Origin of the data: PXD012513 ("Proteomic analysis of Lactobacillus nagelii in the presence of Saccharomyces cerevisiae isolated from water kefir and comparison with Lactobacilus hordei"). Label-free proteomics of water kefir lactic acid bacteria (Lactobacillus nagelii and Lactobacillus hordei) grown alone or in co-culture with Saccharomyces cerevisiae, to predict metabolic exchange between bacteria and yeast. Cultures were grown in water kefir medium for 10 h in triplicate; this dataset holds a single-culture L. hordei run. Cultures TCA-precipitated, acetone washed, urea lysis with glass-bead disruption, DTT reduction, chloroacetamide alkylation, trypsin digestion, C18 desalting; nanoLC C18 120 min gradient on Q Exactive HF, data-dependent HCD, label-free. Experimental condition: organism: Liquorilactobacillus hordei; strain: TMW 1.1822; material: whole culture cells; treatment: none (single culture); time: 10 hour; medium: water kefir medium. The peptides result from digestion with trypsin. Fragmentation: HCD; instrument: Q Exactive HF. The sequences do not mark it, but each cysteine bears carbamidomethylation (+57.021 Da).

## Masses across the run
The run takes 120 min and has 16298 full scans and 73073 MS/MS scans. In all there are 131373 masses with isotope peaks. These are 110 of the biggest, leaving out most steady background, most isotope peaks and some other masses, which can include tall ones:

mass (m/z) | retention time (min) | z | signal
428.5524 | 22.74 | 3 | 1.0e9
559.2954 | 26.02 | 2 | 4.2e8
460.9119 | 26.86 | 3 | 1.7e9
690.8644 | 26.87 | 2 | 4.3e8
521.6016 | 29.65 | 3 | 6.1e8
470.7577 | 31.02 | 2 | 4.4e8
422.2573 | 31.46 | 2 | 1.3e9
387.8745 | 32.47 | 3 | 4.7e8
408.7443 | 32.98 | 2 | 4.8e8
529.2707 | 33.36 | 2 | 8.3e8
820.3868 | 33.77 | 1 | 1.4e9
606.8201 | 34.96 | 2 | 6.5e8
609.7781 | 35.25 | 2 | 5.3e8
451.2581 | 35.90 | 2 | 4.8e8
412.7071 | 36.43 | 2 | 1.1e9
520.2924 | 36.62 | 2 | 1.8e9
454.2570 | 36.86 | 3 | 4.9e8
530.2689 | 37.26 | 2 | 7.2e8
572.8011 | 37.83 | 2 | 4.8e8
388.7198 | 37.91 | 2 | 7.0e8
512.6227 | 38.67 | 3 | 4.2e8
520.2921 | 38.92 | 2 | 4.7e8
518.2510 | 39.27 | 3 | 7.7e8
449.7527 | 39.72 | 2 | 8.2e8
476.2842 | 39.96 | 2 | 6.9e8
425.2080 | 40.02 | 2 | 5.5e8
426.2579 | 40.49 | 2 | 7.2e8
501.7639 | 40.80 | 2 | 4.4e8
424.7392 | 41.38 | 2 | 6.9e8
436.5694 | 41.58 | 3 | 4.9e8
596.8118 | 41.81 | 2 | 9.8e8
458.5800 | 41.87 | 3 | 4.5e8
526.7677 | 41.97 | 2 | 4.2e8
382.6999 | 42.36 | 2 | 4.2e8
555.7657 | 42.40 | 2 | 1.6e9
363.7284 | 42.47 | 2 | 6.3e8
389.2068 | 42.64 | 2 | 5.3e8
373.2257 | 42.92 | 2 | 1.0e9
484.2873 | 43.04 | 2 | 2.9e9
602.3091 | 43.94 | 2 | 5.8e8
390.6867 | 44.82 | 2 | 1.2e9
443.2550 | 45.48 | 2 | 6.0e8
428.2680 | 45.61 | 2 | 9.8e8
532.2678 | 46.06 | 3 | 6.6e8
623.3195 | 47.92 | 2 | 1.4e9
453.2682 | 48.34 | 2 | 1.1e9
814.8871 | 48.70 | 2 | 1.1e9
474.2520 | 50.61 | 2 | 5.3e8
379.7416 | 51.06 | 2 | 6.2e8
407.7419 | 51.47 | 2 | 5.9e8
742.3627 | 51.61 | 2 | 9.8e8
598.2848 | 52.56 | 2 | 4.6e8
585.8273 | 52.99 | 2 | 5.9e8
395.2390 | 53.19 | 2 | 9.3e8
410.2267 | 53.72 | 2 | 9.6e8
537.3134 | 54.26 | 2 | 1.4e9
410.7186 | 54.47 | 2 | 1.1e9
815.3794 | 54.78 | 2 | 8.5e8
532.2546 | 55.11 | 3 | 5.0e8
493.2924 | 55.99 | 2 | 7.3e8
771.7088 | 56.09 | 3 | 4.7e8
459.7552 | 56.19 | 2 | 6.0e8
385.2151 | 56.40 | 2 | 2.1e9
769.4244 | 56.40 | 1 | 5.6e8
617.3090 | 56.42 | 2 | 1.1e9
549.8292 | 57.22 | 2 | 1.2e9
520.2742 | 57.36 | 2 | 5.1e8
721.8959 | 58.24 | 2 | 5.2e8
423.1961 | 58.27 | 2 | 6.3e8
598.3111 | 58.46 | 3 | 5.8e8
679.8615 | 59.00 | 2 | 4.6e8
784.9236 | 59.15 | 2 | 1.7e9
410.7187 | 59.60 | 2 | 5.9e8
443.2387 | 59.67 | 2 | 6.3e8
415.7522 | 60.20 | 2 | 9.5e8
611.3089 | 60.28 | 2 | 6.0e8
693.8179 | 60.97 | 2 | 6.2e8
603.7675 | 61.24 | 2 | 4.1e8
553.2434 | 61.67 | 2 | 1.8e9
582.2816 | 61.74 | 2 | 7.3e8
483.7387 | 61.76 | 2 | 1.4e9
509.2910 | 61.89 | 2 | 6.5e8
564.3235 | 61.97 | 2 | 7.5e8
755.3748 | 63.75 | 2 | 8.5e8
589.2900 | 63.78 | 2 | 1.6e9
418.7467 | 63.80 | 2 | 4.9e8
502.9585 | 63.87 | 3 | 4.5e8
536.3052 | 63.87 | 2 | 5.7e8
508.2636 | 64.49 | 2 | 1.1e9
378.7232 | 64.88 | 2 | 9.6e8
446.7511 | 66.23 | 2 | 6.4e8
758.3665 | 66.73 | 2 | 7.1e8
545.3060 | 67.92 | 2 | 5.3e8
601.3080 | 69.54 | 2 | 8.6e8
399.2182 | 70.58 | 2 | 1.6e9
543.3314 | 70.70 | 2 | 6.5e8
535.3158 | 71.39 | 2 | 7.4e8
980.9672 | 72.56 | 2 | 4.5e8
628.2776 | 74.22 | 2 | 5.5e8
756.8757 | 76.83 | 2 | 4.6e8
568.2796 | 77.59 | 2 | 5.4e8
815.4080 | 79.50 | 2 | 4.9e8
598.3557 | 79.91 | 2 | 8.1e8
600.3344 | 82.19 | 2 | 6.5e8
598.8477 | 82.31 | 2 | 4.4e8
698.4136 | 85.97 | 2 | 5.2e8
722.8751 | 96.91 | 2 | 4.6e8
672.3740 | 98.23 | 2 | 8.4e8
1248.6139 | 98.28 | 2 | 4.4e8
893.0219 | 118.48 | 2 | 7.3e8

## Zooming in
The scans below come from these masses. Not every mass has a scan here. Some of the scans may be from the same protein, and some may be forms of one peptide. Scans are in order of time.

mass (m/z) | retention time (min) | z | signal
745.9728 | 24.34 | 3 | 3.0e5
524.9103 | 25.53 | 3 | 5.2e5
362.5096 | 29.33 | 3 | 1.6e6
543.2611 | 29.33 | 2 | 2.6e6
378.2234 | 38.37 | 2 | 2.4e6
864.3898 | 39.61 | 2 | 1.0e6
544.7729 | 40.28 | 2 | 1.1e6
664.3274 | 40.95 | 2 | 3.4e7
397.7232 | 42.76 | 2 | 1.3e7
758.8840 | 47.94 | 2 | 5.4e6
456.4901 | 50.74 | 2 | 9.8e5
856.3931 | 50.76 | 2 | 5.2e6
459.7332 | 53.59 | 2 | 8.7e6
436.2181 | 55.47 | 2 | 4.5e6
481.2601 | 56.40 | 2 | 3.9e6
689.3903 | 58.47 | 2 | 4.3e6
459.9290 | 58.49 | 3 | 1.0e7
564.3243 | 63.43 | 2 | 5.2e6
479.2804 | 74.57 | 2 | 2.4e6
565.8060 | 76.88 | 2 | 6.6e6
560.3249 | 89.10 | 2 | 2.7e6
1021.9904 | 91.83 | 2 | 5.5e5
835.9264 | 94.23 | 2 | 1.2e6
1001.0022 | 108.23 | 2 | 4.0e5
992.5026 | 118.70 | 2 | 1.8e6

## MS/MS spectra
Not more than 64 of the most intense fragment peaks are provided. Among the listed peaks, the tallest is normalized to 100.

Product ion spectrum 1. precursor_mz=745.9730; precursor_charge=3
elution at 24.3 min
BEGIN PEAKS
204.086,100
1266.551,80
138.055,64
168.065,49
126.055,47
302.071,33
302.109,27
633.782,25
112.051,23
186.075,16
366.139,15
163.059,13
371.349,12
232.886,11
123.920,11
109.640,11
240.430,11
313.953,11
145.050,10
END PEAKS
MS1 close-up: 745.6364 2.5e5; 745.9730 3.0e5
Proposed peptides: unidentified

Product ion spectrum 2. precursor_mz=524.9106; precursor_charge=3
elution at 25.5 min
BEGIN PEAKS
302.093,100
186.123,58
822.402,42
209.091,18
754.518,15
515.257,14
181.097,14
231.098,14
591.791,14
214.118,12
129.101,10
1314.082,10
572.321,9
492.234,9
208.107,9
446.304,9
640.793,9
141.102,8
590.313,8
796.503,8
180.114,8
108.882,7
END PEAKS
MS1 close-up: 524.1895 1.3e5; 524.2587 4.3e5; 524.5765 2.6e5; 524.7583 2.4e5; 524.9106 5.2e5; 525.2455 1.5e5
Proposed peptides: unassigned

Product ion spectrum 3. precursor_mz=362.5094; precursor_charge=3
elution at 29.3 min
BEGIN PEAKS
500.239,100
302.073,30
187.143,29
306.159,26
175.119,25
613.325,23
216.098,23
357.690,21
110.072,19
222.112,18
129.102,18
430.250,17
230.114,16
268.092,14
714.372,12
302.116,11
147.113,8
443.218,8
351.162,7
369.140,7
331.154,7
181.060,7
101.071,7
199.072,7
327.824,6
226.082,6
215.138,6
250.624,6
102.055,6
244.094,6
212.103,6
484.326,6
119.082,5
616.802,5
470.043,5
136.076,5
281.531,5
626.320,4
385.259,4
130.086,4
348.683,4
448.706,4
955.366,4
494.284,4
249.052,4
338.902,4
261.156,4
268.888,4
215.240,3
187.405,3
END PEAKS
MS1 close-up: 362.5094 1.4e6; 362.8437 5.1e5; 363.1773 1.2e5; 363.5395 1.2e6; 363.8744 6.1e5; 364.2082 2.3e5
Proposed peptides:
* NEGATIGHMR - secure, 99%
Source protein: Aluminum resistance protein (BSQ49_07695, A0A3Q8CMX5, Liquorilactobacillus hordei)
Fragment matches:
BEGIN PEAKS
500.239,100 y4
302.073,30 ?
187.143,29 int(TI-CO)
306.159,26 y2
175.119,25 y1
613.325,23 y5
216.098,23 a2
357.690,21 y6++
110.072,19 imm(H)
222.112,18 y3++
129.102,18 ?
430.250,17 ?
230.114,16 int(GAT)
268.092,14 ?
714.372,12 y6
302.116,11 ?
147.113,8 ?
443.218,8 y3
351.162,7 ?
369.140,7 ?
331.154,7 ?
181.060,7 ?
101.071,7 ?
199.072,7 ?
327.824,6 ?
226.082,6 b2-H2O
215.138,6 int(TI)
250.624,6 y4++
102.055,6 imm(E)
244.094,6 b2
212.103,6 int(GAT-H2O)
484.326,6 ?
119.082,5 ?
616.802,5 ?
470.043,5 ?
136.076,5 ?
281.531,5 ?
626.320,4 ?
385.259,4 ?
130.086,4 ?
348.683,4 y6-H2O++
448.706,4 ?
955.366,4 ?
494.284,4 ?
249.052,4 ?
338.902,4 ?
261.156,4 ?
268.888,4 ?
215.240,3 ?
187.405,3 ?
END PEAKS

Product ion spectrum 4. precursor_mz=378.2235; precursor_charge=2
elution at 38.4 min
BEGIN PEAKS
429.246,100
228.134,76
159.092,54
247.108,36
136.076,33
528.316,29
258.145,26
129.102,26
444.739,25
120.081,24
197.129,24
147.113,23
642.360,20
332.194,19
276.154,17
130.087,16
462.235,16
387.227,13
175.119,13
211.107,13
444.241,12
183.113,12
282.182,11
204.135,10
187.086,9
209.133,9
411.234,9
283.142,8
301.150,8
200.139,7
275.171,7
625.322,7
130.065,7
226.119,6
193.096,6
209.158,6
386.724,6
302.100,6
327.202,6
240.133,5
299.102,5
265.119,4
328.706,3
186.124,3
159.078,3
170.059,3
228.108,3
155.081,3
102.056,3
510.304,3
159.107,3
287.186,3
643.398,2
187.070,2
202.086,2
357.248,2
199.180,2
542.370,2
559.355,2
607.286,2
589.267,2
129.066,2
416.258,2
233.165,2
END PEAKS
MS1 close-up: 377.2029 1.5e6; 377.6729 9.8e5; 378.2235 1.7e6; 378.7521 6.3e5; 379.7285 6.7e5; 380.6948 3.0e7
Proposed peptides:
* LNVPGAGK - secure, 99%
Source protein: Aluminum resistance protein (BSQ49_07695, A0A3Q8CMX5, Liquorilactobacillus hordei)
Fragment matches:
BEGIN PEAKS
429.246,100 y5
228.134,76 b2
159.092,54 ?
247.108,36 ?
136.076,33 ?
528.316,29 y6
258.145,26 y3-NH3
129.102,26 y1-H2O
444.739,25 ?
120.081,24 ?
197.129,24 int(VP)
147.113,23 y1
642.360,20 y7
332.194,19 y4
276.154,17 ?
130.087,16 y1-NH3
462.235,16 ?
387.227,13 ?
175.119,13 ?
211.107,13 b2-NH3
444.241,12 ?
183.113,12 ?
282.182,11 ?
204.135,10 y2
187.086,9 ?
209.133,9 ?
411.234,9 ?
283.142,8 int(PGAG)
301.150,8 ?
200.139,7 a2
275.171,7 y3
625.322,7 y7-NH3
130.065,7 ?
226.119,6 int(PGA)
193.096,6 ?
209.158,6 ?
386.724,6 ?
302.100,6 ?
327.202,6 b3
240.133,5 ?
299.102,5 ?
265.119,4 ?
328.706,3 ?
186.124,3 y2-H2O
159.078,3 ?
170.059,3 ?
228.108,3 ?
155.081,3 int(PG)
102.056,3 ?
510.304,3 ?
159.107,3 ?
287.186,3 ?
643.398,2 ?
187.070,2 ?
202.086,2 ?
357.248,2 ?
199.180,2 ?
542.370,2 ?
559.355,2 ?
607.286,2 ?
589.267,2 ?
129.066,2 int(GA)
416.258,2 ?
233.165,2 ?
END PEAKS

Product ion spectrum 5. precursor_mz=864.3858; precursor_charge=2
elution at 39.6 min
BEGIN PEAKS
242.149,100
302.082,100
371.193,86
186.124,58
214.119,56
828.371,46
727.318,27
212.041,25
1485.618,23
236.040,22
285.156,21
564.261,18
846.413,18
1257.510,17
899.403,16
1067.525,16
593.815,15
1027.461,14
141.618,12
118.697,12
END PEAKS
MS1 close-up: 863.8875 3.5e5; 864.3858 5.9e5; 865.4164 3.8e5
Proposed peptides:
* IQEVDDQATYNQM[Oxidation]R selected as M+1 - secure, 99%
Source protein: Aluminum resistance protein (BSQ49_07695, A0A3Q8CMX5, Liquorilactobacillus hordei)
Fragment matches:
BEGIN PEAKS
242.149,100 b2
302.082,100 ?
371.193,86 b3
186.124,58 ?
214.119,56 ?
828.371,46 b7
727.318,27 y5
212.041,25 ?
1485.618,23 y12
236.040,22 ?
285.156,21 ?
564.261,18 y4
846.413,18 ?
1257.510,17 y10
899.403,16 b8
1067.525,16 ?
593.815,15 ?
1027.461,14 y8
141.618,12 ?
118.697,12 ?
END PEAKS

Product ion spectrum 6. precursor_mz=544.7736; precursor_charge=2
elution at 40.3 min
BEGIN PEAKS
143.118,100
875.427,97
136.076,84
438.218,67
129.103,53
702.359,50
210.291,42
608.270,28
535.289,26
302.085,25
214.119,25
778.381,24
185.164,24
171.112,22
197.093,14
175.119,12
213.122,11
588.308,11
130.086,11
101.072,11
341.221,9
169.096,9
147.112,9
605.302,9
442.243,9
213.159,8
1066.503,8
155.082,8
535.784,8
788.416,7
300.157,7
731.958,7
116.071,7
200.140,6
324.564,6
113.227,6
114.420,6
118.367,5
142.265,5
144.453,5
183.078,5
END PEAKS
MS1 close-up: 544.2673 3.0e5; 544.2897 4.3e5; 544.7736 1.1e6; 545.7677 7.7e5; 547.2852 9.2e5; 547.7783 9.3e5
Proposed peptides:
* VNPGISEMNK - probable, 85%
Source protein: Terminase (BSQ49_05055, A0A3S6QS18, Liquorilactobacillus hordei)
Fragment matches:
BEGIN PEAKS
143.118,100 ?
875.427,97 y8
136.076,84 ?
438.218,67 y8++
129.103,53 y1-H2O
702.359,50 ?
210.291,42 ?
608.270,28 y5
535.289,26 ?
302.085,25 ?
214.119,25 b2
778.381,24 y7
185.164,24 ?
171.112,22 ?
197.093,14 b2-NH3
175.119,12 ?
213.122,11 ?
588.308,11 ?
130.086,11 y1-NH3
101.072,11 ?
341.221,9 ?
169.096,9 ?
147.112,9 y1
605.302,9 ?
442.243,9 ?
213.159,8 ?
1066.503,8 ?
155.082,8 ?
535.784,8 ?
788.416,7 ?
300.157,7 ?
731.958,7 ?
116.071,7 ?
200.140,6 ?
324.564,6 ?
113.227,6 ?
114.420,6 ?
118.367,5 ?
142.265,5 ?
144.453,5 ?
183.078,5 ?
END PEAKS

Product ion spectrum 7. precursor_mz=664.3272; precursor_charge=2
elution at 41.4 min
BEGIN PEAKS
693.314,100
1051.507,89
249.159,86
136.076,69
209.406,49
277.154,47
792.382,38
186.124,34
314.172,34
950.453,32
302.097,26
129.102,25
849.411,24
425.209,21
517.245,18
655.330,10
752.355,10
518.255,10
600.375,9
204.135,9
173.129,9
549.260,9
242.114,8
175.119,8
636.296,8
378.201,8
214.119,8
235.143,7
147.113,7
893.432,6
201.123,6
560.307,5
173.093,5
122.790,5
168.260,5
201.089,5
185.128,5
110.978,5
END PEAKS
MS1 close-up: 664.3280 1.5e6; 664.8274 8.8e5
Proposed peptides: none found

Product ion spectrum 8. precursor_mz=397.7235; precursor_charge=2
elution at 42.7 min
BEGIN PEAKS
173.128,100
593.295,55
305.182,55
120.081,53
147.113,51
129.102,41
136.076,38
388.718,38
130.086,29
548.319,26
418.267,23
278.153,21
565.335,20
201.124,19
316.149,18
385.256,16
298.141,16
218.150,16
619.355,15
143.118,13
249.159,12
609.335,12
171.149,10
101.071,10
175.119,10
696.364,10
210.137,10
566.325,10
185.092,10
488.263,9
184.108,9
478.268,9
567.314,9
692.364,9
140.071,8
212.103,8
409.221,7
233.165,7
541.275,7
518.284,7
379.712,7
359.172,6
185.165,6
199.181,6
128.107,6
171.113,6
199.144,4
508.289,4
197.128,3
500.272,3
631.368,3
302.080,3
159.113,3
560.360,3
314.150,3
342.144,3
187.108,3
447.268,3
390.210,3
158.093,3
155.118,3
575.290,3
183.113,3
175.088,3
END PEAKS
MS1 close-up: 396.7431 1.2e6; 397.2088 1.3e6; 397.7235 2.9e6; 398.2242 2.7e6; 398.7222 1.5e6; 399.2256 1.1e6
Proposed peptides:
* QTFLSAK - secure, 99%
Source protein: Cytosolic protein (BSQ49_07720, A0A3S6QQW3, Liquorilactobacillus hordei)
Fragment matches:
BEGIN PEAKS
173.128,100 ?
593.295,55 ?
305.182,55 y3
120.081,53 imm(F)
147.113,51 y1
129.102,41 y1-H2O
136.076,38 ?
388.718,38 precursor-H2O++
130.086,29 y1-NH3
548.319,26 ?
418.267,23 y4
278.153,21 ?
565.335,20 y5
201.124,19 y2-NH3
316.149,18 ?
385.256,16 ?
298.141,16 ?
218.150,16 y2
619.355,15 ?
143.118,13 ?
249.159,12 ?
609.335,12 ?
171.149,10 ?
101.071,10 a1
175.119,10 ?
696.364,10 ?
210.137,10 ?
566.325,10 ?
185.092,10 ?
488.263,9 ?
184.108,9 ?
478.268,9 ?
567.314,9 ?
692.364,9 ?
140.071,8 ?
212.103,8 b2-H2O
409.221,7 ?
233.165,7 ?
541.275,7 ?
518.284,7 ?
379.712,7 ?
359.172,6 b3-H2O
185.165,6 ?
199.181,6 ?
128.107,6 ?
171.113,6 ?
199.144,4 ?
508.289,4 ?
197.128,3 ?
500.272,3 ?
631.368,3 ?
302.080,3 ?
159.113,3 ?
560.360,3 ?
314.150,3 ?
342.144,3 ?
187.108,3 ?
447.268,3 ?
390.210,3 ?
158.093,3 ?
155.118,3 ?
575.290,3 ?
183.113,3 ?
175.088,3 ?
END PEAKS
Looks chimeric with: TVDSLMK (2+), giving y2 278.153, b3 316.149, y4 478.268, y5 593.295, y6 692.364

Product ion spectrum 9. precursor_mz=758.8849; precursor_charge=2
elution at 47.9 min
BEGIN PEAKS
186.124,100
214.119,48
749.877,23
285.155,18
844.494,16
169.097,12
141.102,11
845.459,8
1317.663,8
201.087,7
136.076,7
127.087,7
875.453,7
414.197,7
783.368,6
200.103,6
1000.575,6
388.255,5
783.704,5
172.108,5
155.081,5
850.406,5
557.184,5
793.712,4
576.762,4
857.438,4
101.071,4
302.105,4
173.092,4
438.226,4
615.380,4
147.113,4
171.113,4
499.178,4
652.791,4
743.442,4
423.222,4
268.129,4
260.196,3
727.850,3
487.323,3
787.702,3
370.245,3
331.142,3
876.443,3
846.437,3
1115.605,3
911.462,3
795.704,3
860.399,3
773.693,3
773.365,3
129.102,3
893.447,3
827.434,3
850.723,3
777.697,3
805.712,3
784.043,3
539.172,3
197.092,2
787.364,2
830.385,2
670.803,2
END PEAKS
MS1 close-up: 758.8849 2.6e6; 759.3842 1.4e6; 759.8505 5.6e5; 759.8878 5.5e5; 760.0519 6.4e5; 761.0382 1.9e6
Proposed peptides:
* QASDDGVTQQVQIK - secure, 99%
Source protein: Uncharacterized protein (BSQ49_04980, A0A3S6QNZ2, Liquorilactobacillus hordei)
Fragment matches:
BEGIN PEAKS
186.124,100 ?
214.119,48 ?
749.877,23 precursor-H2O++
285.155,18 ?
844.494,16 y7
169.097,12 ?
141.102,11 ?
845.459,8 ?
1317.663,8 y12
201.087,7 ?
136.076,7 ?
127.087,7 ?
875.453,7 ?
414.197,7 ?
783.368,6 ?
200.103,6 b2
1000.575,6 y9
388.255,5 y3
783.704,5 ?
172.108,5 a2
155.081,5 ?
850.406,5 ?
557.184,5 b6-NH3
793.712,4 ?
576.762,4 ?
857.438,4 ?
101.071,4 a1
302.105,4 ?
173.092,4 ?
438.226,4 ?
615.380,4 y5
147.113,4 y1
171.113,4 ?
499.178,4 b5-H2O
652.791,4 ?
743.442,4 y6
423.222,4 ?
268.129,4 ?
260.196,3 y2
727.850,3 ?
487.323,3 y4
787.702,3 ?
370.245,3 y3-H2O
331.142,3 ?
876.443,3 ?
846.437,3 ?
1115.605,3 y10
911.462,3 ?
795.704,3 ?
860.399,3 ?
773.693,3 ?
773.365,3 ?
129.102,3 y1-H2O
893.447,3 ?
827.434,3 ?
850.723,3 ?
777.697,3 ?
805.712,3 ?
784.043,3 ?
539.172,3 ?
197.092,2 ?
787.364,2 ?
830.385,2 ?
670.803,2 ?
END PEAKS

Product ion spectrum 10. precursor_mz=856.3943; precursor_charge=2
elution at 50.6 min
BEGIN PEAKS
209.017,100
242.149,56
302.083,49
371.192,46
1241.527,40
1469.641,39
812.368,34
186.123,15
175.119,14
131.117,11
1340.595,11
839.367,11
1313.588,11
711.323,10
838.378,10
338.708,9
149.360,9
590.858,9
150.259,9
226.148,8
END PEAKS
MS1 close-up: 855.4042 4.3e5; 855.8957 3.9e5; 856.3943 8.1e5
Proposed peptides:
* IQEVDDQATYNQMR selected as M+1 - probable, 90%
Source protein: Aluminum resistance protein (BSQ49_07695, A0A3Q8CMX5, Liquorilactobacillus hordei)
Fragment matches:
BEGIN PEAKS
209.017,100 ?
242.149,56 b2
302.083,49 ?
371.192,46 b3
1241.527,40 y10
1469.641,39 y12
812.368,34 y6
186.123,15 ?
175.119,14 y1
131.117,11 ?
1340.595,11 y11
839.367,11 ?
1313.588,11 ?
711.323,10 y5
838.378,10 ?
338.708,9 ?
149.360,9 ?
590.858,9 ?
150.259,9 ?
226.148,8 ?
END PEAKS

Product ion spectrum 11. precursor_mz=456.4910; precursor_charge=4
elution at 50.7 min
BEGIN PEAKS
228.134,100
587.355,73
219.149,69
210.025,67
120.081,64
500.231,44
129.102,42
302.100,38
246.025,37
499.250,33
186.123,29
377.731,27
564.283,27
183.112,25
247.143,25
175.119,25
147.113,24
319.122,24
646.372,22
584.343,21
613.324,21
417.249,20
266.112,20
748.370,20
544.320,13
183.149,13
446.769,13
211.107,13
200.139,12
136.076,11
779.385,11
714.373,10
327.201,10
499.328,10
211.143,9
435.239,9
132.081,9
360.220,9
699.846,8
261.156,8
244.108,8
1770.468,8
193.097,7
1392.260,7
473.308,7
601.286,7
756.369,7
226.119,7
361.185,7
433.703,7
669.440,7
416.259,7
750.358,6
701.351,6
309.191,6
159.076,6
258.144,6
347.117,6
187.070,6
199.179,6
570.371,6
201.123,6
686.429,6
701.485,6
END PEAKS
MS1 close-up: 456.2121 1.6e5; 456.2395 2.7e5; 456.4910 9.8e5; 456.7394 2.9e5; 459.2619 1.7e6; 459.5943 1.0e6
Proposed peptides:
* LNVPGAGKNEGATIGHMR selected as M+1 - probable, 90%
Source protein: Aluminum resistance protein (BSQ49_07695, A0A3Q8CMX5, Liquorilactobacillus hordei)
Fragment matches:
BEGIN PEAKS
228.134,100 b2
587.355,73 ?
219.149,69 ?
210.025,67 ?
120.081,64 ?
500.231,44 y4
129.102,42 ?
302.100,38 ?
246.025,37 ?
499.250,33 y15+++
186.123,29 ?
377.731,27 ?
564.283,27 ?
183.112,25 ?
247.143,25 ?
175.119,25 y1
147.113,24 ?
319.122,24 ?
646.372,22 ?
584.343,21 ?
613.324,21 y5
417.249,20 ?
266.112,20 ?
748.370,20 y15++
544.320,13 ?
183.149,13 ?
446.769,13 ?
211.107,13 b2-NH3
200.139,12 a2
136.076,11 ?
779.385,11 ?
714.373,10 y6
327.201,10 b3
499.328,10 ?
211.143,9 ?
435.239,9 ?
132.081,9 ?
360.220,9 ?
699.846,8 y14++
261.156,8 ?
244.108,8 ?
1770.468,8 ?
193.097,7 ?
1392.260,7 ?
473.308,7 ?
601.286,7 ?
756.369,7 ?
226.119,7 int(PGA)
361.185,7 ?
433.703,7 ?
669.440,7 ?
416.259,7 ?
750.358,6 ?
701.351,6 ?
309.191,6 b3-H2O
159.076,6 ?
258.144,6 ?
347.117,6 ?
187.070,6 ?
199.179,6 ?
570.371,6 ?
201.123,6 ?
686.429,6 ?
701.485,6 ?
END PEAKS

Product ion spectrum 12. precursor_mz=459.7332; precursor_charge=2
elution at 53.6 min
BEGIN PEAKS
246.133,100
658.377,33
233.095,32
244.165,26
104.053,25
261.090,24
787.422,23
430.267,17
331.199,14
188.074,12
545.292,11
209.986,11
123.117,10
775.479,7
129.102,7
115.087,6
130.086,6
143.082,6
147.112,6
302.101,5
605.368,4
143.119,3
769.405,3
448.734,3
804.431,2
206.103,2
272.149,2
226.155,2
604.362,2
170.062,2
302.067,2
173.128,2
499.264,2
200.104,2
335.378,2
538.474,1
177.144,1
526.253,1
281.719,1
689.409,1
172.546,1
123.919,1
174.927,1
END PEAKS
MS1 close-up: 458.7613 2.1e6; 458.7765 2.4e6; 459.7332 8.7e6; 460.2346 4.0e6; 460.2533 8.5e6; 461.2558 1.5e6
Proposed peptides:
* MELDVSPK - secure, 99%
Source protein: Aluminum resistance protein (BSQ49_07695, A0A3Q8CMX5, Liquorilactobacillus hordei)
Fragment matches:
BEGIN PEAKS
246.133,100 ?
658.377,33 y6
233.095,32 a2
244.165,26 y2
104.053,25 imm(M)
261.090,24 b2
787.422,23 y7
430.267,17 y4
331.199,14 y3
188.074,12 ?
545.292,11 y5
209.986,11 ?
123.117,10 ?
775.479,7 ?
129.102,7 y1-H2O
115.087,6 ?
130.086,6 y1-NH3
143.082,6 ?
147.112,6 y1
302.101,5 ?
605.368,4 ?
143.119,3 ?
769.405,3 y7-H2O
448.734,3 ?
804.431,2 ?
206.103,2 ?
272.149,2 ?
226.155,2 y2-H2O
604.362,2 ?
170.062,2 ?
302.067,2 ?
173.128,2 ?
499.264,2 ?
200.104,2 ?
335.378,2 ?
538.474,1 ?
177.144,1 ?
526.253,1 ?
281.719,1 ?
689.409,1 ?
172.546,1 ?
123.919,1 ?
174.927,1 ?
END PEAKS

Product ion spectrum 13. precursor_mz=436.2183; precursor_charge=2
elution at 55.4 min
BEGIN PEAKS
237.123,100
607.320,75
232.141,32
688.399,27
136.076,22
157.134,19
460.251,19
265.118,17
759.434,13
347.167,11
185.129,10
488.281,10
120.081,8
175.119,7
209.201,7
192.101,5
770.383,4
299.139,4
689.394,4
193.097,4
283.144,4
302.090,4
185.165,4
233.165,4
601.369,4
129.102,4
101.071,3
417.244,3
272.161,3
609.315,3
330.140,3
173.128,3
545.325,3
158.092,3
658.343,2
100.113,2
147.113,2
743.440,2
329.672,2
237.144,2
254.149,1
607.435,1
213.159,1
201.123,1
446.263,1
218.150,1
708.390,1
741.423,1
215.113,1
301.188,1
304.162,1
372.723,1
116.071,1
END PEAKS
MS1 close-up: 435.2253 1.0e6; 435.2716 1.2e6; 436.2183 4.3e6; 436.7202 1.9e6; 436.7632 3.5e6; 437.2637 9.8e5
Proposed peptides:
* TYFIDGR - secure, 99%
Source protein: Uncharacterized protein (BSQ49_04980, A0A3S6QNZ2, Liquorilactobacillus hordei)
Fragment matches:
BEGIN PEAKS
237.123,100 a2
607.320,75 y5
232.141,32 y2
688.399,27 ?
136.076,22 imm(Y)
157.134,19 ?
460.251,19 y4
265.118,17 b2
759.434,13 ?
347.167,11 y3
185.129,10 ?
488.281,10 ?
120.081,8 imm(F)
175.119,7 y1
209.201,7 ?
192.101,5 ?
770.383,4 y6
299.139,4 ?
689.394,4 ?
193.097,4 ?
283.144,4 ?
302.090,4 ?
185.165,4 ?
233.165,4 ?
601.369,4 ?
129.102,4 ?
101.071,3 ?
417.244,3 ?
272.161,3 ?
609.315,3 ?
330.140,3 y3-NH3
173.128,3 ?
545.325,3 ?
158.092,3 y1-NH3
658.343,2 ?
100.113,2 ?
147.113,2 ?
743.440,2 ?
329.672,2 ?
237.144,2 ?
254.149,1 ?
607.435,1 ?
213.159,1 ?
201.123,1 ?
446.263,1 ?
218.150,1 ?
708.390,1 ?
741.423,1 ?
215.113,1 y2-NH3
301.188,1 ?
304.162,1 y5++
372.723,1 ?
116.071,1 ?
END PEAKS
Looks chimeric with: IASLAIER (2+), giving b2 185.129, b3 272.161, y3 417.244, y4 488.281, y5 601.369, y6 688.399, y7 759.434

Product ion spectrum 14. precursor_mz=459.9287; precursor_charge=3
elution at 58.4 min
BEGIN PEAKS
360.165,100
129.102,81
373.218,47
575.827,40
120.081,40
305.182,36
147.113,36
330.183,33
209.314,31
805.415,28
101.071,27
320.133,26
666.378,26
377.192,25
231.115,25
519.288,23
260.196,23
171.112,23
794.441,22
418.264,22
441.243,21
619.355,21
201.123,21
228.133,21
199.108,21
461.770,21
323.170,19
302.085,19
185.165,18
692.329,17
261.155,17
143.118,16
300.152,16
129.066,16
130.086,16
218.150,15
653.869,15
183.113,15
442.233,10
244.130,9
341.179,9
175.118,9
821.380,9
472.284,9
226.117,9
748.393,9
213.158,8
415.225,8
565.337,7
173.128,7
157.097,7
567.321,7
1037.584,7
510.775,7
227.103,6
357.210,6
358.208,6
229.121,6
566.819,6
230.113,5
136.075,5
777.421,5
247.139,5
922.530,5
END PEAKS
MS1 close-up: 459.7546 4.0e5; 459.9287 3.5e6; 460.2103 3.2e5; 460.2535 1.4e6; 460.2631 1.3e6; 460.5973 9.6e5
Against scan 8, this peptide measures about 583.33 Da heavier. Recurring here: scan 8's y1, y2, y3, y4 and y5.
Proposed peptides:
* AGVIDKQTFLSAK - secure, 99%
Source protein: Cytosolic protein (BSQ49_07720, A0A3S6QQW3, Liquorilactobacillus hordei)
Fragment matches:
BEGIN PEAKS
360.165,100 ?
129.102,81 y1-H2O
373.218,47 ?
575.827,40 y10++
120.081,40 imm(F)
305.182,36 y3
147.113,36 y1
330.183,33 ?
209.314,31 ?
805.415,28 ?
101.071,27 a2
320.133,26 ?
666.378,26 y6
377.192,25 ?
231.115,25 ?
519.288,23 y9++
260.196,23 ?
171.112,23 ?
794.441,22 y7
418.264,22 y4
441.243,21 ?
619.355,21 ?
201.123,21 y2-NH3
228.133,21 b3
199.108,21 ?
461.770,21 y8++
323.170,19 ?
302.085,19 ?
185.165,18 ?
692.329,17 ?
261.155,17 ?
143.118,16 ?
300.152,16 ?
129.066,16 b2
130.086,16 y1-NH3
218.150,15 y2
653.869,15 y12++
183.113,15 ?
442.233,10 ?
244.130,9 ?
341.179,9 ?
175.118,9 ?
821.380,9 ?
472.284,9 ?
226.117,9 ?
748.393,9 ?
213.158,8 ?
415.225,8 ?
565.337,7 y5
173.128,7 ?
157.097,7 ?
567.321,7 b6-NH3
1037.584,7 ?
510.775,7 y9-NH3++
227.103,6 ?
357.210,6 int(IDK)
358.208,6 int(KQT)
229.121,6 ?
566.819,6 y10-H2O++
230.113,5 ?
136.075,5 ?
777.421,5 y7-NH3
247.139,5 ?
922.530,5 y8
END PEAKS
Looks chimeric with: LGEFVPTR (2+), giving b2 171.112, y1 175.118, y3 373.218, y4 472.284, y5 619.355, y6 748.393, y7 805.415

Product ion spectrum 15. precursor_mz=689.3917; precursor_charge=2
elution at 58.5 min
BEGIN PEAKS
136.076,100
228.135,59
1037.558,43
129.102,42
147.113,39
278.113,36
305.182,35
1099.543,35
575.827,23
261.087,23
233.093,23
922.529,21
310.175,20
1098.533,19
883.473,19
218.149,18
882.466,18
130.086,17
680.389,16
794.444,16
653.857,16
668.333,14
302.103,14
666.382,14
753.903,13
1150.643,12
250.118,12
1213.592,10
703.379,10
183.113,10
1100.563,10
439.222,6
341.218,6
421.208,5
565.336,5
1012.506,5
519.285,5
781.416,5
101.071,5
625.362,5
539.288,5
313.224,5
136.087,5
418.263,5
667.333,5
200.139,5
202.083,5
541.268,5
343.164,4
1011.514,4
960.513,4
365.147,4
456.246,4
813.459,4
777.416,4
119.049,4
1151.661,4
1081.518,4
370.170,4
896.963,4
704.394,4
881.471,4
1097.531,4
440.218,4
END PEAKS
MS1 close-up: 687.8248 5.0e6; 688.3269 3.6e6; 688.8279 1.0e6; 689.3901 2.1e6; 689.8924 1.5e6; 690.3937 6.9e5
Same neutral mass as scan 14, at another charge and at about the same time. Recurring here: that scan's y3, y4, y5, y6, y7, y8, y9++ and y10++.
Proposed peptides:
* AGVIDKQTFLSAK - secure, 99%
Source protein: Cytosolic protein (BSQ49_07720, A0A3S6QQW3, Liquorilactobacillus hordei)
Fragment matches:
BEGIN PEAKS
136.076,100 ?
228.135,59 b3
1037.558,43 y9
129.102,42 y1-H2O
147.113,39 y1
278.113,36 ?
305.182,35 y3
1099.543,35 ?
575.827,23 y10++
261.087,23 ?
233.093,23 ?
922.529,21 y8
310.175,20 ?
1098.533,19 ?
883.473,19 ?
218.149,18 y2
882.466,18 ?
130.086,17 y1-NH3
680.389,16 precursor-H2O++
794.444,16 y7
653.857,16 ?
668.333,14 ?
302.103,14 ?
666.382,14 y6
753.903,13 ?
1150.643,12 y10
250.118,12 ?
1213.592,10 ?
703.379,10 ?
183.113,10 ?
1100.563,10 ?
439.222,6 ?
341.218,6 b4
421.208,5 ?
565.336,5 y5
1012.506,5 ?
519.285,5 y9++
781.416,5 ?
101.071,5 a2
625.362,5 y11++
539.288,5 ?
313.224,5 a4
136.087,5 ?
418.263,5 y4
667.333,5 ?
200.139,5 a3
202.083,5 ?
541.268,5 ?
343.164,4 ?
1011.514,4 ?
960.513,4 b9
365.147,4 ?
456.246,4 b5
813.459,4 ?
777.416,4 y7-NH3
119.049,4 ?
1151.661,4 ?
1081.518,4 ?
370.170,4 ?
896.963,4 ?
704.394,4 ?
881.471,4 ?
1097.531,4 ?
440.218,4 ?
END PEAKS

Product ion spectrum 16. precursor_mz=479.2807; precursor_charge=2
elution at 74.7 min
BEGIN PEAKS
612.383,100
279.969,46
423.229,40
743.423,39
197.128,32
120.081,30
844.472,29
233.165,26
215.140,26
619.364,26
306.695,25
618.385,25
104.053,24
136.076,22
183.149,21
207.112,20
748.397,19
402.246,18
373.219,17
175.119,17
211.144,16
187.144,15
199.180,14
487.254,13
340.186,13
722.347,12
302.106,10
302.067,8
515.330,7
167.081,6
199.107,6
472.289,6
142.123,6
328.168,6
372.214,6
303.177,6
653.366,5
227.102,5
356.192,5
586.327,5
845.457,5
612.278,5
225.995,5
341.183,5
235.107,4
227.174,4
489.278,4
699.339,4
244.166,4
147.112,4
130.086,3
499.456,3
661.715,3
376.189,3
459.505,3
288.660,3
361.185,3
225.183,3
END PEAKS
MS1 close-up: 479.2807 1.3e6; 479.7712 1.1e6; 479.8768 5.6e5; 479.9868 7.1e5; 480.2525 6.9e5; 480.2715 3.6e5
Proposed peptides:
* ITMPLVGAR - secure, 99%
Source protein: Uncharacterized protein (BSQ49_04980, A0A3S6QNZ2, Liquorilactobacillus hordei)
Fragment matches:
BEGIN PEAKS
612.383,100 y6
279.969,46 ?
423.229,40 ?
743.423,39 y7
197.128,32 b2-H2O
120.081,30 ?
844.472,29 y8
233.165,26 ?
215.140,26 b2
619.364,26 ?
306.695,25 y6++
618.385,25 ?
104.053,24 imm(M)
136.076,22 ?
183.149,21 int(PL-CO)
207.112,20 ?
748.397,19 ?
402.246,18 y4
373.219,17 ?
175.119,17 y1
211.144,16 int(PL)
187.144,15 a2
199.180,14 ?
487.254,13 ?
340.186,13 ?
722.347,12 ?
302.106,10 ?
302.067,8 ?
515.330,7 y5
167.081,6 ?
199.107,6 ?
472.289,6 ?
142.123,6 ?
328.168,6 b3-H2O
372.214,6 y7++
303.177,6 y3
653.366,5 ?
227.102,5 ?
356.192,5 ?
586.327,5 ?
845.457,5 ?
612.278,5 ?
225.995,5 ?
341.183,5 ?
235.107,4 ?
227.174,4 ?
489.278,4 ?
699.339,4 ?
244.166,4 ?
147.112,4 ?
130.086,3 ?
499.456,3 ?
661.715,3 ?
376.189,3 ?
459.505,3 ?
288.660,3 ?
361.185,3 ?
225.183,3 ?
END PEAKS

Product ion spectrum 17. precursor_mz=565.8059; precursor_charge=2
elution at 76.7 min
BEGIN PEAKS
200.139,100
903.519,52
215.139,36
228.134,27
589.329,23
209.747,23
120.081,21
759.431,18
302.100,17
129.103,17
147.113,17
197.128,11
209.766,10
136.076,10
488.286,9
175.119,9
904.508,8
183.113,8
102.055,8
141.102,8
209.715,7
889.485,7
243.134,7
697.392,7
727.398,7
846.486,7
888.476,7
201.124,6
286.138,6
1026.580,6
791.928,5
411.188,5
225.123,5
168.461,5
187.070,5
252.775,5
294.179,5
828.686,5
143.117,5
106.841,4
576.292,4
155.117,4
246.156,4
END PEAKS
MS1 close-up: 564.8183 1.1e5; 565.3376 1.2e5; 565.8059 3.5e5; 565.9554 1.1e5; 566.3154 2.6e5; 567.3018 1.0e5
Proposed peptides:
* ELEGLTELAR - secure, 99%
Source protein: Uncharacterized protein (BSQ49_04980, A0A3S6QNZ2, Liquorilactobacillus hordei)
Fragment matches:
BEGIN PEAKS
200.139,100 ?
903.519,52 ?
215.139,36 a2
228.134,27 ?
589.329,23 y5
209.747,23 ?
120.081,21 ?
759.431,18 y7
302.100,17 ?
129.103,17 ?
147.113,17 ?
197.128,11 ?
209.766,10 ?
136.076,10 ?
488.286,9 y4
175.119,9 y1
904.508,8 ?
183.113,8 ?
102.055,8 a1
141.102,8 ?
209.715,7 ?
889.485,7 y8 isotope
243.134,7 b2
697.392,7 ?
727.398,7 ?
846.486,7 ?
888.476,7 y8
201.124,6 ?
286.138,6 ?
1026.580,6 ?
791.928,5 ?
411.188,5 b4-H2O
225.123,5 b2-H2O
168.461,5 ?
187.070,5 ?
252.775,5 ?
294.179,5 ?
828.686,5 ?
143.117,5 ?
106.841,4 ?
576.292,4 ?
155.117,4 ?
246.156,4 y2
END PEAKS

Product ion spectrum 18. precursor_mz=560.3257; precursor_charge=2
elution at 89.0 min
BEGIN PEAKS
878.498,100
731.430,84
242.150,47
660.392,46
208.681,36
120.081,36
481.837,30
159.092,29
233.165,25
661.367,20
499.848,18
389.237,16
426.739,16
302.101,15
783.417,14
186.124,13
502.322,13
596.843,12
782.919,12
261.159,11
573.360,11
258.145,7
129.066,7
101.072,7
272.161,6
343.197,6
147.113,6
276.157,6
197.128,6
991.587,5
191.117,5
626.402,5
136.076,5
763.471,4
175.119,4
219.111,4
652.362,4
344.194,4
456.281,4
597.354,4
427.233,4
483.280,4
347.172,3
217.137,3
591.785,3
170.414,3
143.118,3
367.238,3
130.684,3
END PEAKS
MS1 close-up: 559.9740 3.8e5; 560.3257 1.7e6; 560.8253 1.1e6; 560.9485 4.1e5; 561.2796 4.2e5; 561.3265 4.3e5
Proposed peptides:
* GAIFASALLEK - secure, 99%
Source protein: Aluminum resistance protein (BSQ49_07695, A0A3Q8CMX5, Liquorilactobacillus hordei)
Fragment matches:
BEGIN PEAKS
878.498,100 y8
731.430,84 y7
242.150,47 b3
660.392,46 y6
208.681,36 ?
120.081,36 imm(F)
481.837,30 ?
159.092,29 ?
233.165,25 int(IF-CO)
661.367,20 ?
499.848,18 ?
389.237,16 y3
426.739,16 ?
302.101,15 ?
783.417,14 ?
186.124,13 ?
502.322,13 y4
596.843,12 ?
782.919,12 ?
261.159,11 int(IF)
573.360,11 y5
258.145,7 y2-H2O
129.066,7 b2
101.072,7 a2
272.161,6 int(SAL)
343.197,6 int(ASAL)
147.113,6 y1
276.157,6 y2
197.128,6 ?
991.587,5 y9
191.117,5 int(FA-CO)
626.402,5 ?
136.076,5 ?
763.471,4 ?
175.119,4 ?
219.111,4 int(FA)
652.362,4 ?
344.194,4 ?
456.281,4 ?
597.354,4 ?
427.233,4 ?
483.280,4 ?
347.172,3 ?
217.137,3 ?
591.785,3 ?
170.414,3 ?
143.118,3 ?
367.238,3 ?
130.684,3 ?
END PEAKS

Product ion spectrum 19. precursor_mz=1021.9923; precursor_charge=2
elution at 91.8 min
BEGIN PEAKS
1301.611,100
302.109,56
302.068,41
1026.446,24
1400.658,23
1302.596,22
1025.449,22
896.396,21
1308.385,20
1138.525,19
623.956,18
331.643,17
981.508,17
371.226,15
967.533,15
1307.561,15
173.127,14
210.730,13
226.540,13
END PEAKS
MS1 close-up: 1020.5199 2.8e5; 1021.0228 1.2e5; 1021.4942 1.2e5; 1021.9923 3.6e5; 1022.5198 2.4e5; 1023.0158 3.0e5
Proposed peptides:
* IDNPTTVYLEGSLDEYGR selected as M+1 - probable, 90%
Source protein: Uncharacterized protein (BSQ49_04980, A0A3S6QNZ2, Liquorilactobacillus hordei)
Fragment matches:
BEGIN PEAKS
1301.611,100 y11
302.109,56 ?
302.068,41 ?
1026.446,24 y9 isotope
1400.658,23 y12
1302.596,22 ?
1025.449,22 y9
896.396,21 y8
1308.385,20 ?
1138.525,19 y10
623.956,18 ?
331.643,17 ?
981.508,17 ?
371.226,15 ?
967.533,15 ?
1307.561,15 ?
173.127,14 ?
210.730,13 ?
226.540,13 ?
END PEAKS

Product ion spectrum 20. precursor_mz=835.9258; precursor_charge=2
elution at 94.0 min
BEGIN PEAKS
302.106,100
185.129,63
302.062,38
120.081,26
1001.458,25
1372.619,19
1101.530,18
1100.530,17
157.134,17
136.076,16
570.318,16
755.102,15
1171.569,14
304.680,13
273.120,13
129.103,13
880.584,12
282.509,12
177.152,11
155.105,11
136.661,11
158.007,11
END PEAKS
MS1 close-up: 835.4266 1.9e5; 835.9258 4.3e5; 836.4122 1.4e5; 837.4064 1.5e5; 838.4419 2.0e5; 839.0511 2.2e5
Proposed peptides:
* IAISNAVSETFFENK selected as M+1 - probable, 90%
Source protein: Aluminum resistance protein (BSQ49_07695, A0A3Q8CMX5, Liquorilactobacillus hordei)
Fragment matches:
BEGIN PEAKS
302.106,100 ?
185.129,63 b2
302.062,38 ?
120.081,26 imm(F)
1001.458,25 y8
1372.619,19 y12
1101.530,18 y9 isotope
1100.530,17 y9
157.134,17 a2
136.076,16 ?
570.318,16 b6
755.102,15 ?
1171.569,14 y10
304.680,13 ?
273.120,13 int(SNA)
129.103,13 y1-H2O
880.584,12 ?
282.509,12 ?
177.152,11 ?
155.105,11 ?
136.661,11 ?
158.007,11 ?
END PEAKS

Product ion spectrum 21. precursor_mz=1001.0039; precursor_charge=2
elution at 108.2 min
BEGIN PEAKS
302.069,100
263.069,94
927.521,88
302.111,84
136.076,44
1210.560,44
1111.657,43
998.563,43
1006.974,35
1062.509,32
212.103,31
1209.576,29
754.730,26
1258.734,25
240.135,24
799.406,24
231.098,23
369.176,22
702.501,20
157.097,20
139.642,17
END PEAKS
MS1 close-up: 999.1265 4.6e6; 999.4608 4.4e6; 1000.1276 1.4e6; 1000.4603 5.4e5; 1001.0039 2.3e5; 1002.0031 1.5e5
Proposed peptides:
* DM[Oxidation]FQGFFLAPNVTANAIK selected as M+1 - probable, 90%
Source protein: Aluminum resistance protein (BSQ49_07695, A0A3Q8CMX5, Liquorilactobacillus hordei)
Fragment matches:
BEGIN PEAKS
302.069,100 ?
263.069,94 b2
927.521,88 y9
302.111,84 ?
136.076,44 ?
1210.560,44 ?
1111.657,43 y11
998.563,43 y10
1006.974,35 ?
1062.509,32 ?
212.103,31 ?
1209.576,29 ?
754.730,26 ?
1258.734,25 y12
240.135,24 ?
799.406,24 ?
231.098,23 ?
369.176,22 ?
702.501,20 ?
157.097,20 ?
139.642,17 ?
END PEAKS

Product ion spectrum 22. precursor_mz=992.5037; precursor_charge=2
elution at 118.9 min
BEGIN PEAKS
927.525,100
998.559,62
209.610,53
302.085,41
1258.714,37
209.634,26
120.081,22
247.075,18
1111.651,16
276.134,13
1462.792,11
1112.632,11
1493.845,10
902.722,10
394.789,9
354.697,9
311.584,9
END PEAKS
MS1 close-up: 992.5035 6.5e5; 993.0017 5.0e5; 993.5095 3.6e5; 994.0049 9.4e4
Proposed peptides:
* DMFQGFFLAPNVTANAIK - probable, 90%
Source protein: Aluminum resistance protein (BSQ49_07695, A0A3Q8CMX5, Liquorilactobacillus hordei)
Fragment matches:
BEGIN PEAKS
927.525,100 y9
998.559,62 y10
209.610,53 ?
302.085,41 ?
1258.714,37 y12
209.634,26 ?
120.081,22 imm(F)
247.075,18 b2
1111.651,16 y11
276.134,13 int(FQ)
1462.792,11 y14
1112.632,11 ?
1493.845,10 ?
902.722,10 ?
394.789,9 ?
354.697,9 ?
311.584,9 ?
END PEAKS

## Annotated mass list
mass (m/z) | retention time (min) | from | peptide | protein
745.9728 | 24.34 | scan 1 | unknown | -
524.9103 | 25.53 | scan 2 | unknown | -
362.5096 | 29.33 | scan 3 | NEGATIGHMR | Aluminum resistance protein (A0A3Q8CMX5)
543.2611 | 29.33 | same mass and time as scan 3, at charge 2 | NEGATIGHMR | Aluminum resistance protein (A0A3Q8CMX5)
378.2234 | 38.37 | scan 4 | LNVPGAGK | Aluminum resistance protein (A0A3Q8CMX5)
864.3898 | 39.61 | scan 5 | IQEVDDQATYNQM[Oxidation]R selected as M+1 | Aluminum resistance protein (A0A3Q8CMX5)
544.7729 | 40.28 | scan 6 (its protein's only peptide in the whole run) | VNPGISEMNK | Terminase (A0A3S6QS18) (rests on one peptide)
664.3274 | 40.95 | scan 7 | unknown | -
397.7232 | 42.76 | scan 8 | QTFLSAK | Cytosolic protein (A0A3S6QQW3)
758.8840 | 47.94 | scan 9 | QASDDGVTQQVQIK | Uncharacterized protein (A0A3S6QNZ2)
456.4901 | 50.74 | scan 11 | LNVPGAGKNEGATIGHMR selected as M+1 | Aluminum resistance protein (A0A3Q8CMX5)
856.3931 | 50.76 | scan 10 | IQEVDDQATYNQMR selected as M+1 | Aluminum resistance protein (A0A3Q8CMX5)
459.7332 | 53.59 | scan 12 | MELDVSPK | Aluminum resistance protein (A0A3Q8CMX5)
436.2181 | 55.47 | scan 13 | TYFIDGR | Uncharacterized protein (A0A3S6QNZ2)
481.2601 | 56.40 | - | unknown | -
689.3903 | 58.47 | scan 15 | AGVIDKQTFLSAK | Cytosolic protein (A0A3S6QQW3)
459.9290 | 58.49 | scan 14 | AGVIDKQTFLSAK | Cytosolic protein (A0A3S6QQW3)
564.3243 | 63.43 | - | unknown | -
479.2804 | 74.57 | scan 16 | ITMPLVGAR | Uncharacterized protein (A0A3S6QNZ2)
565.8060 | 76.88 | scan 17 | ELEGLTELAR | Uncharacterized protein (A0A3S6QNZ2)
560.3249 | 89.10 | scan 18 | GAIFASALLEK | Aluminum resistance protein (A0A3Q8CMX5)
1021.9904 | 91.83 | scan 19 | IDNPTTVYLEGSLDEYGR selected as M+1 | Uncharacterized protein (A0A3S6QNZ2)
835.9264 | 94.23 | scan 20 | IAISNAVSETFFENK selected as M+1 | Aluminum resistance protein (A0A3Q8CMX5)
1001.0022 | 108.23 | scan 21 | DM[Oxidation]FQGFFLAPNVTANAIK selected as M+1 | Aluminum resistance protein (A0A3Q8CMX5)
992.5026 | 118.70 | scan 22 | DMFQGFFLAPNVTANAIK | Aluminum resistance protein (A0A3Q8CMX5)

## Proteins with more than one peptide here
- Scans 3, 4, 5, 10, 11, 12, 18, 20, 21 and 22: 8 peptides of Aluminum resistance protein (BSQ49_07695, A0A3Q8CMX5, Liquorilactobacillus hordei). These scans cover residues 23-36, 259-313 and 404-418 of its 420 residues.
- Scans 8, 14 and 15: 2 peptides of Cytosolic protein (BSQ49_07720, A0A3S6QQW3, Liquorilactobacillus hordei). These scans cover residues 40-52 of its 65 residues.
- Scans 9, 13, 16, 17 and 19: 5 peptides of Uncharacterized protein (BSQ49_04980, A0A3S6QNZ2, Liquorilactobacillus hordei). These scans cover residues 5-14, 28-34, 75-83, 86-103 and 159-172 of its 252 residues.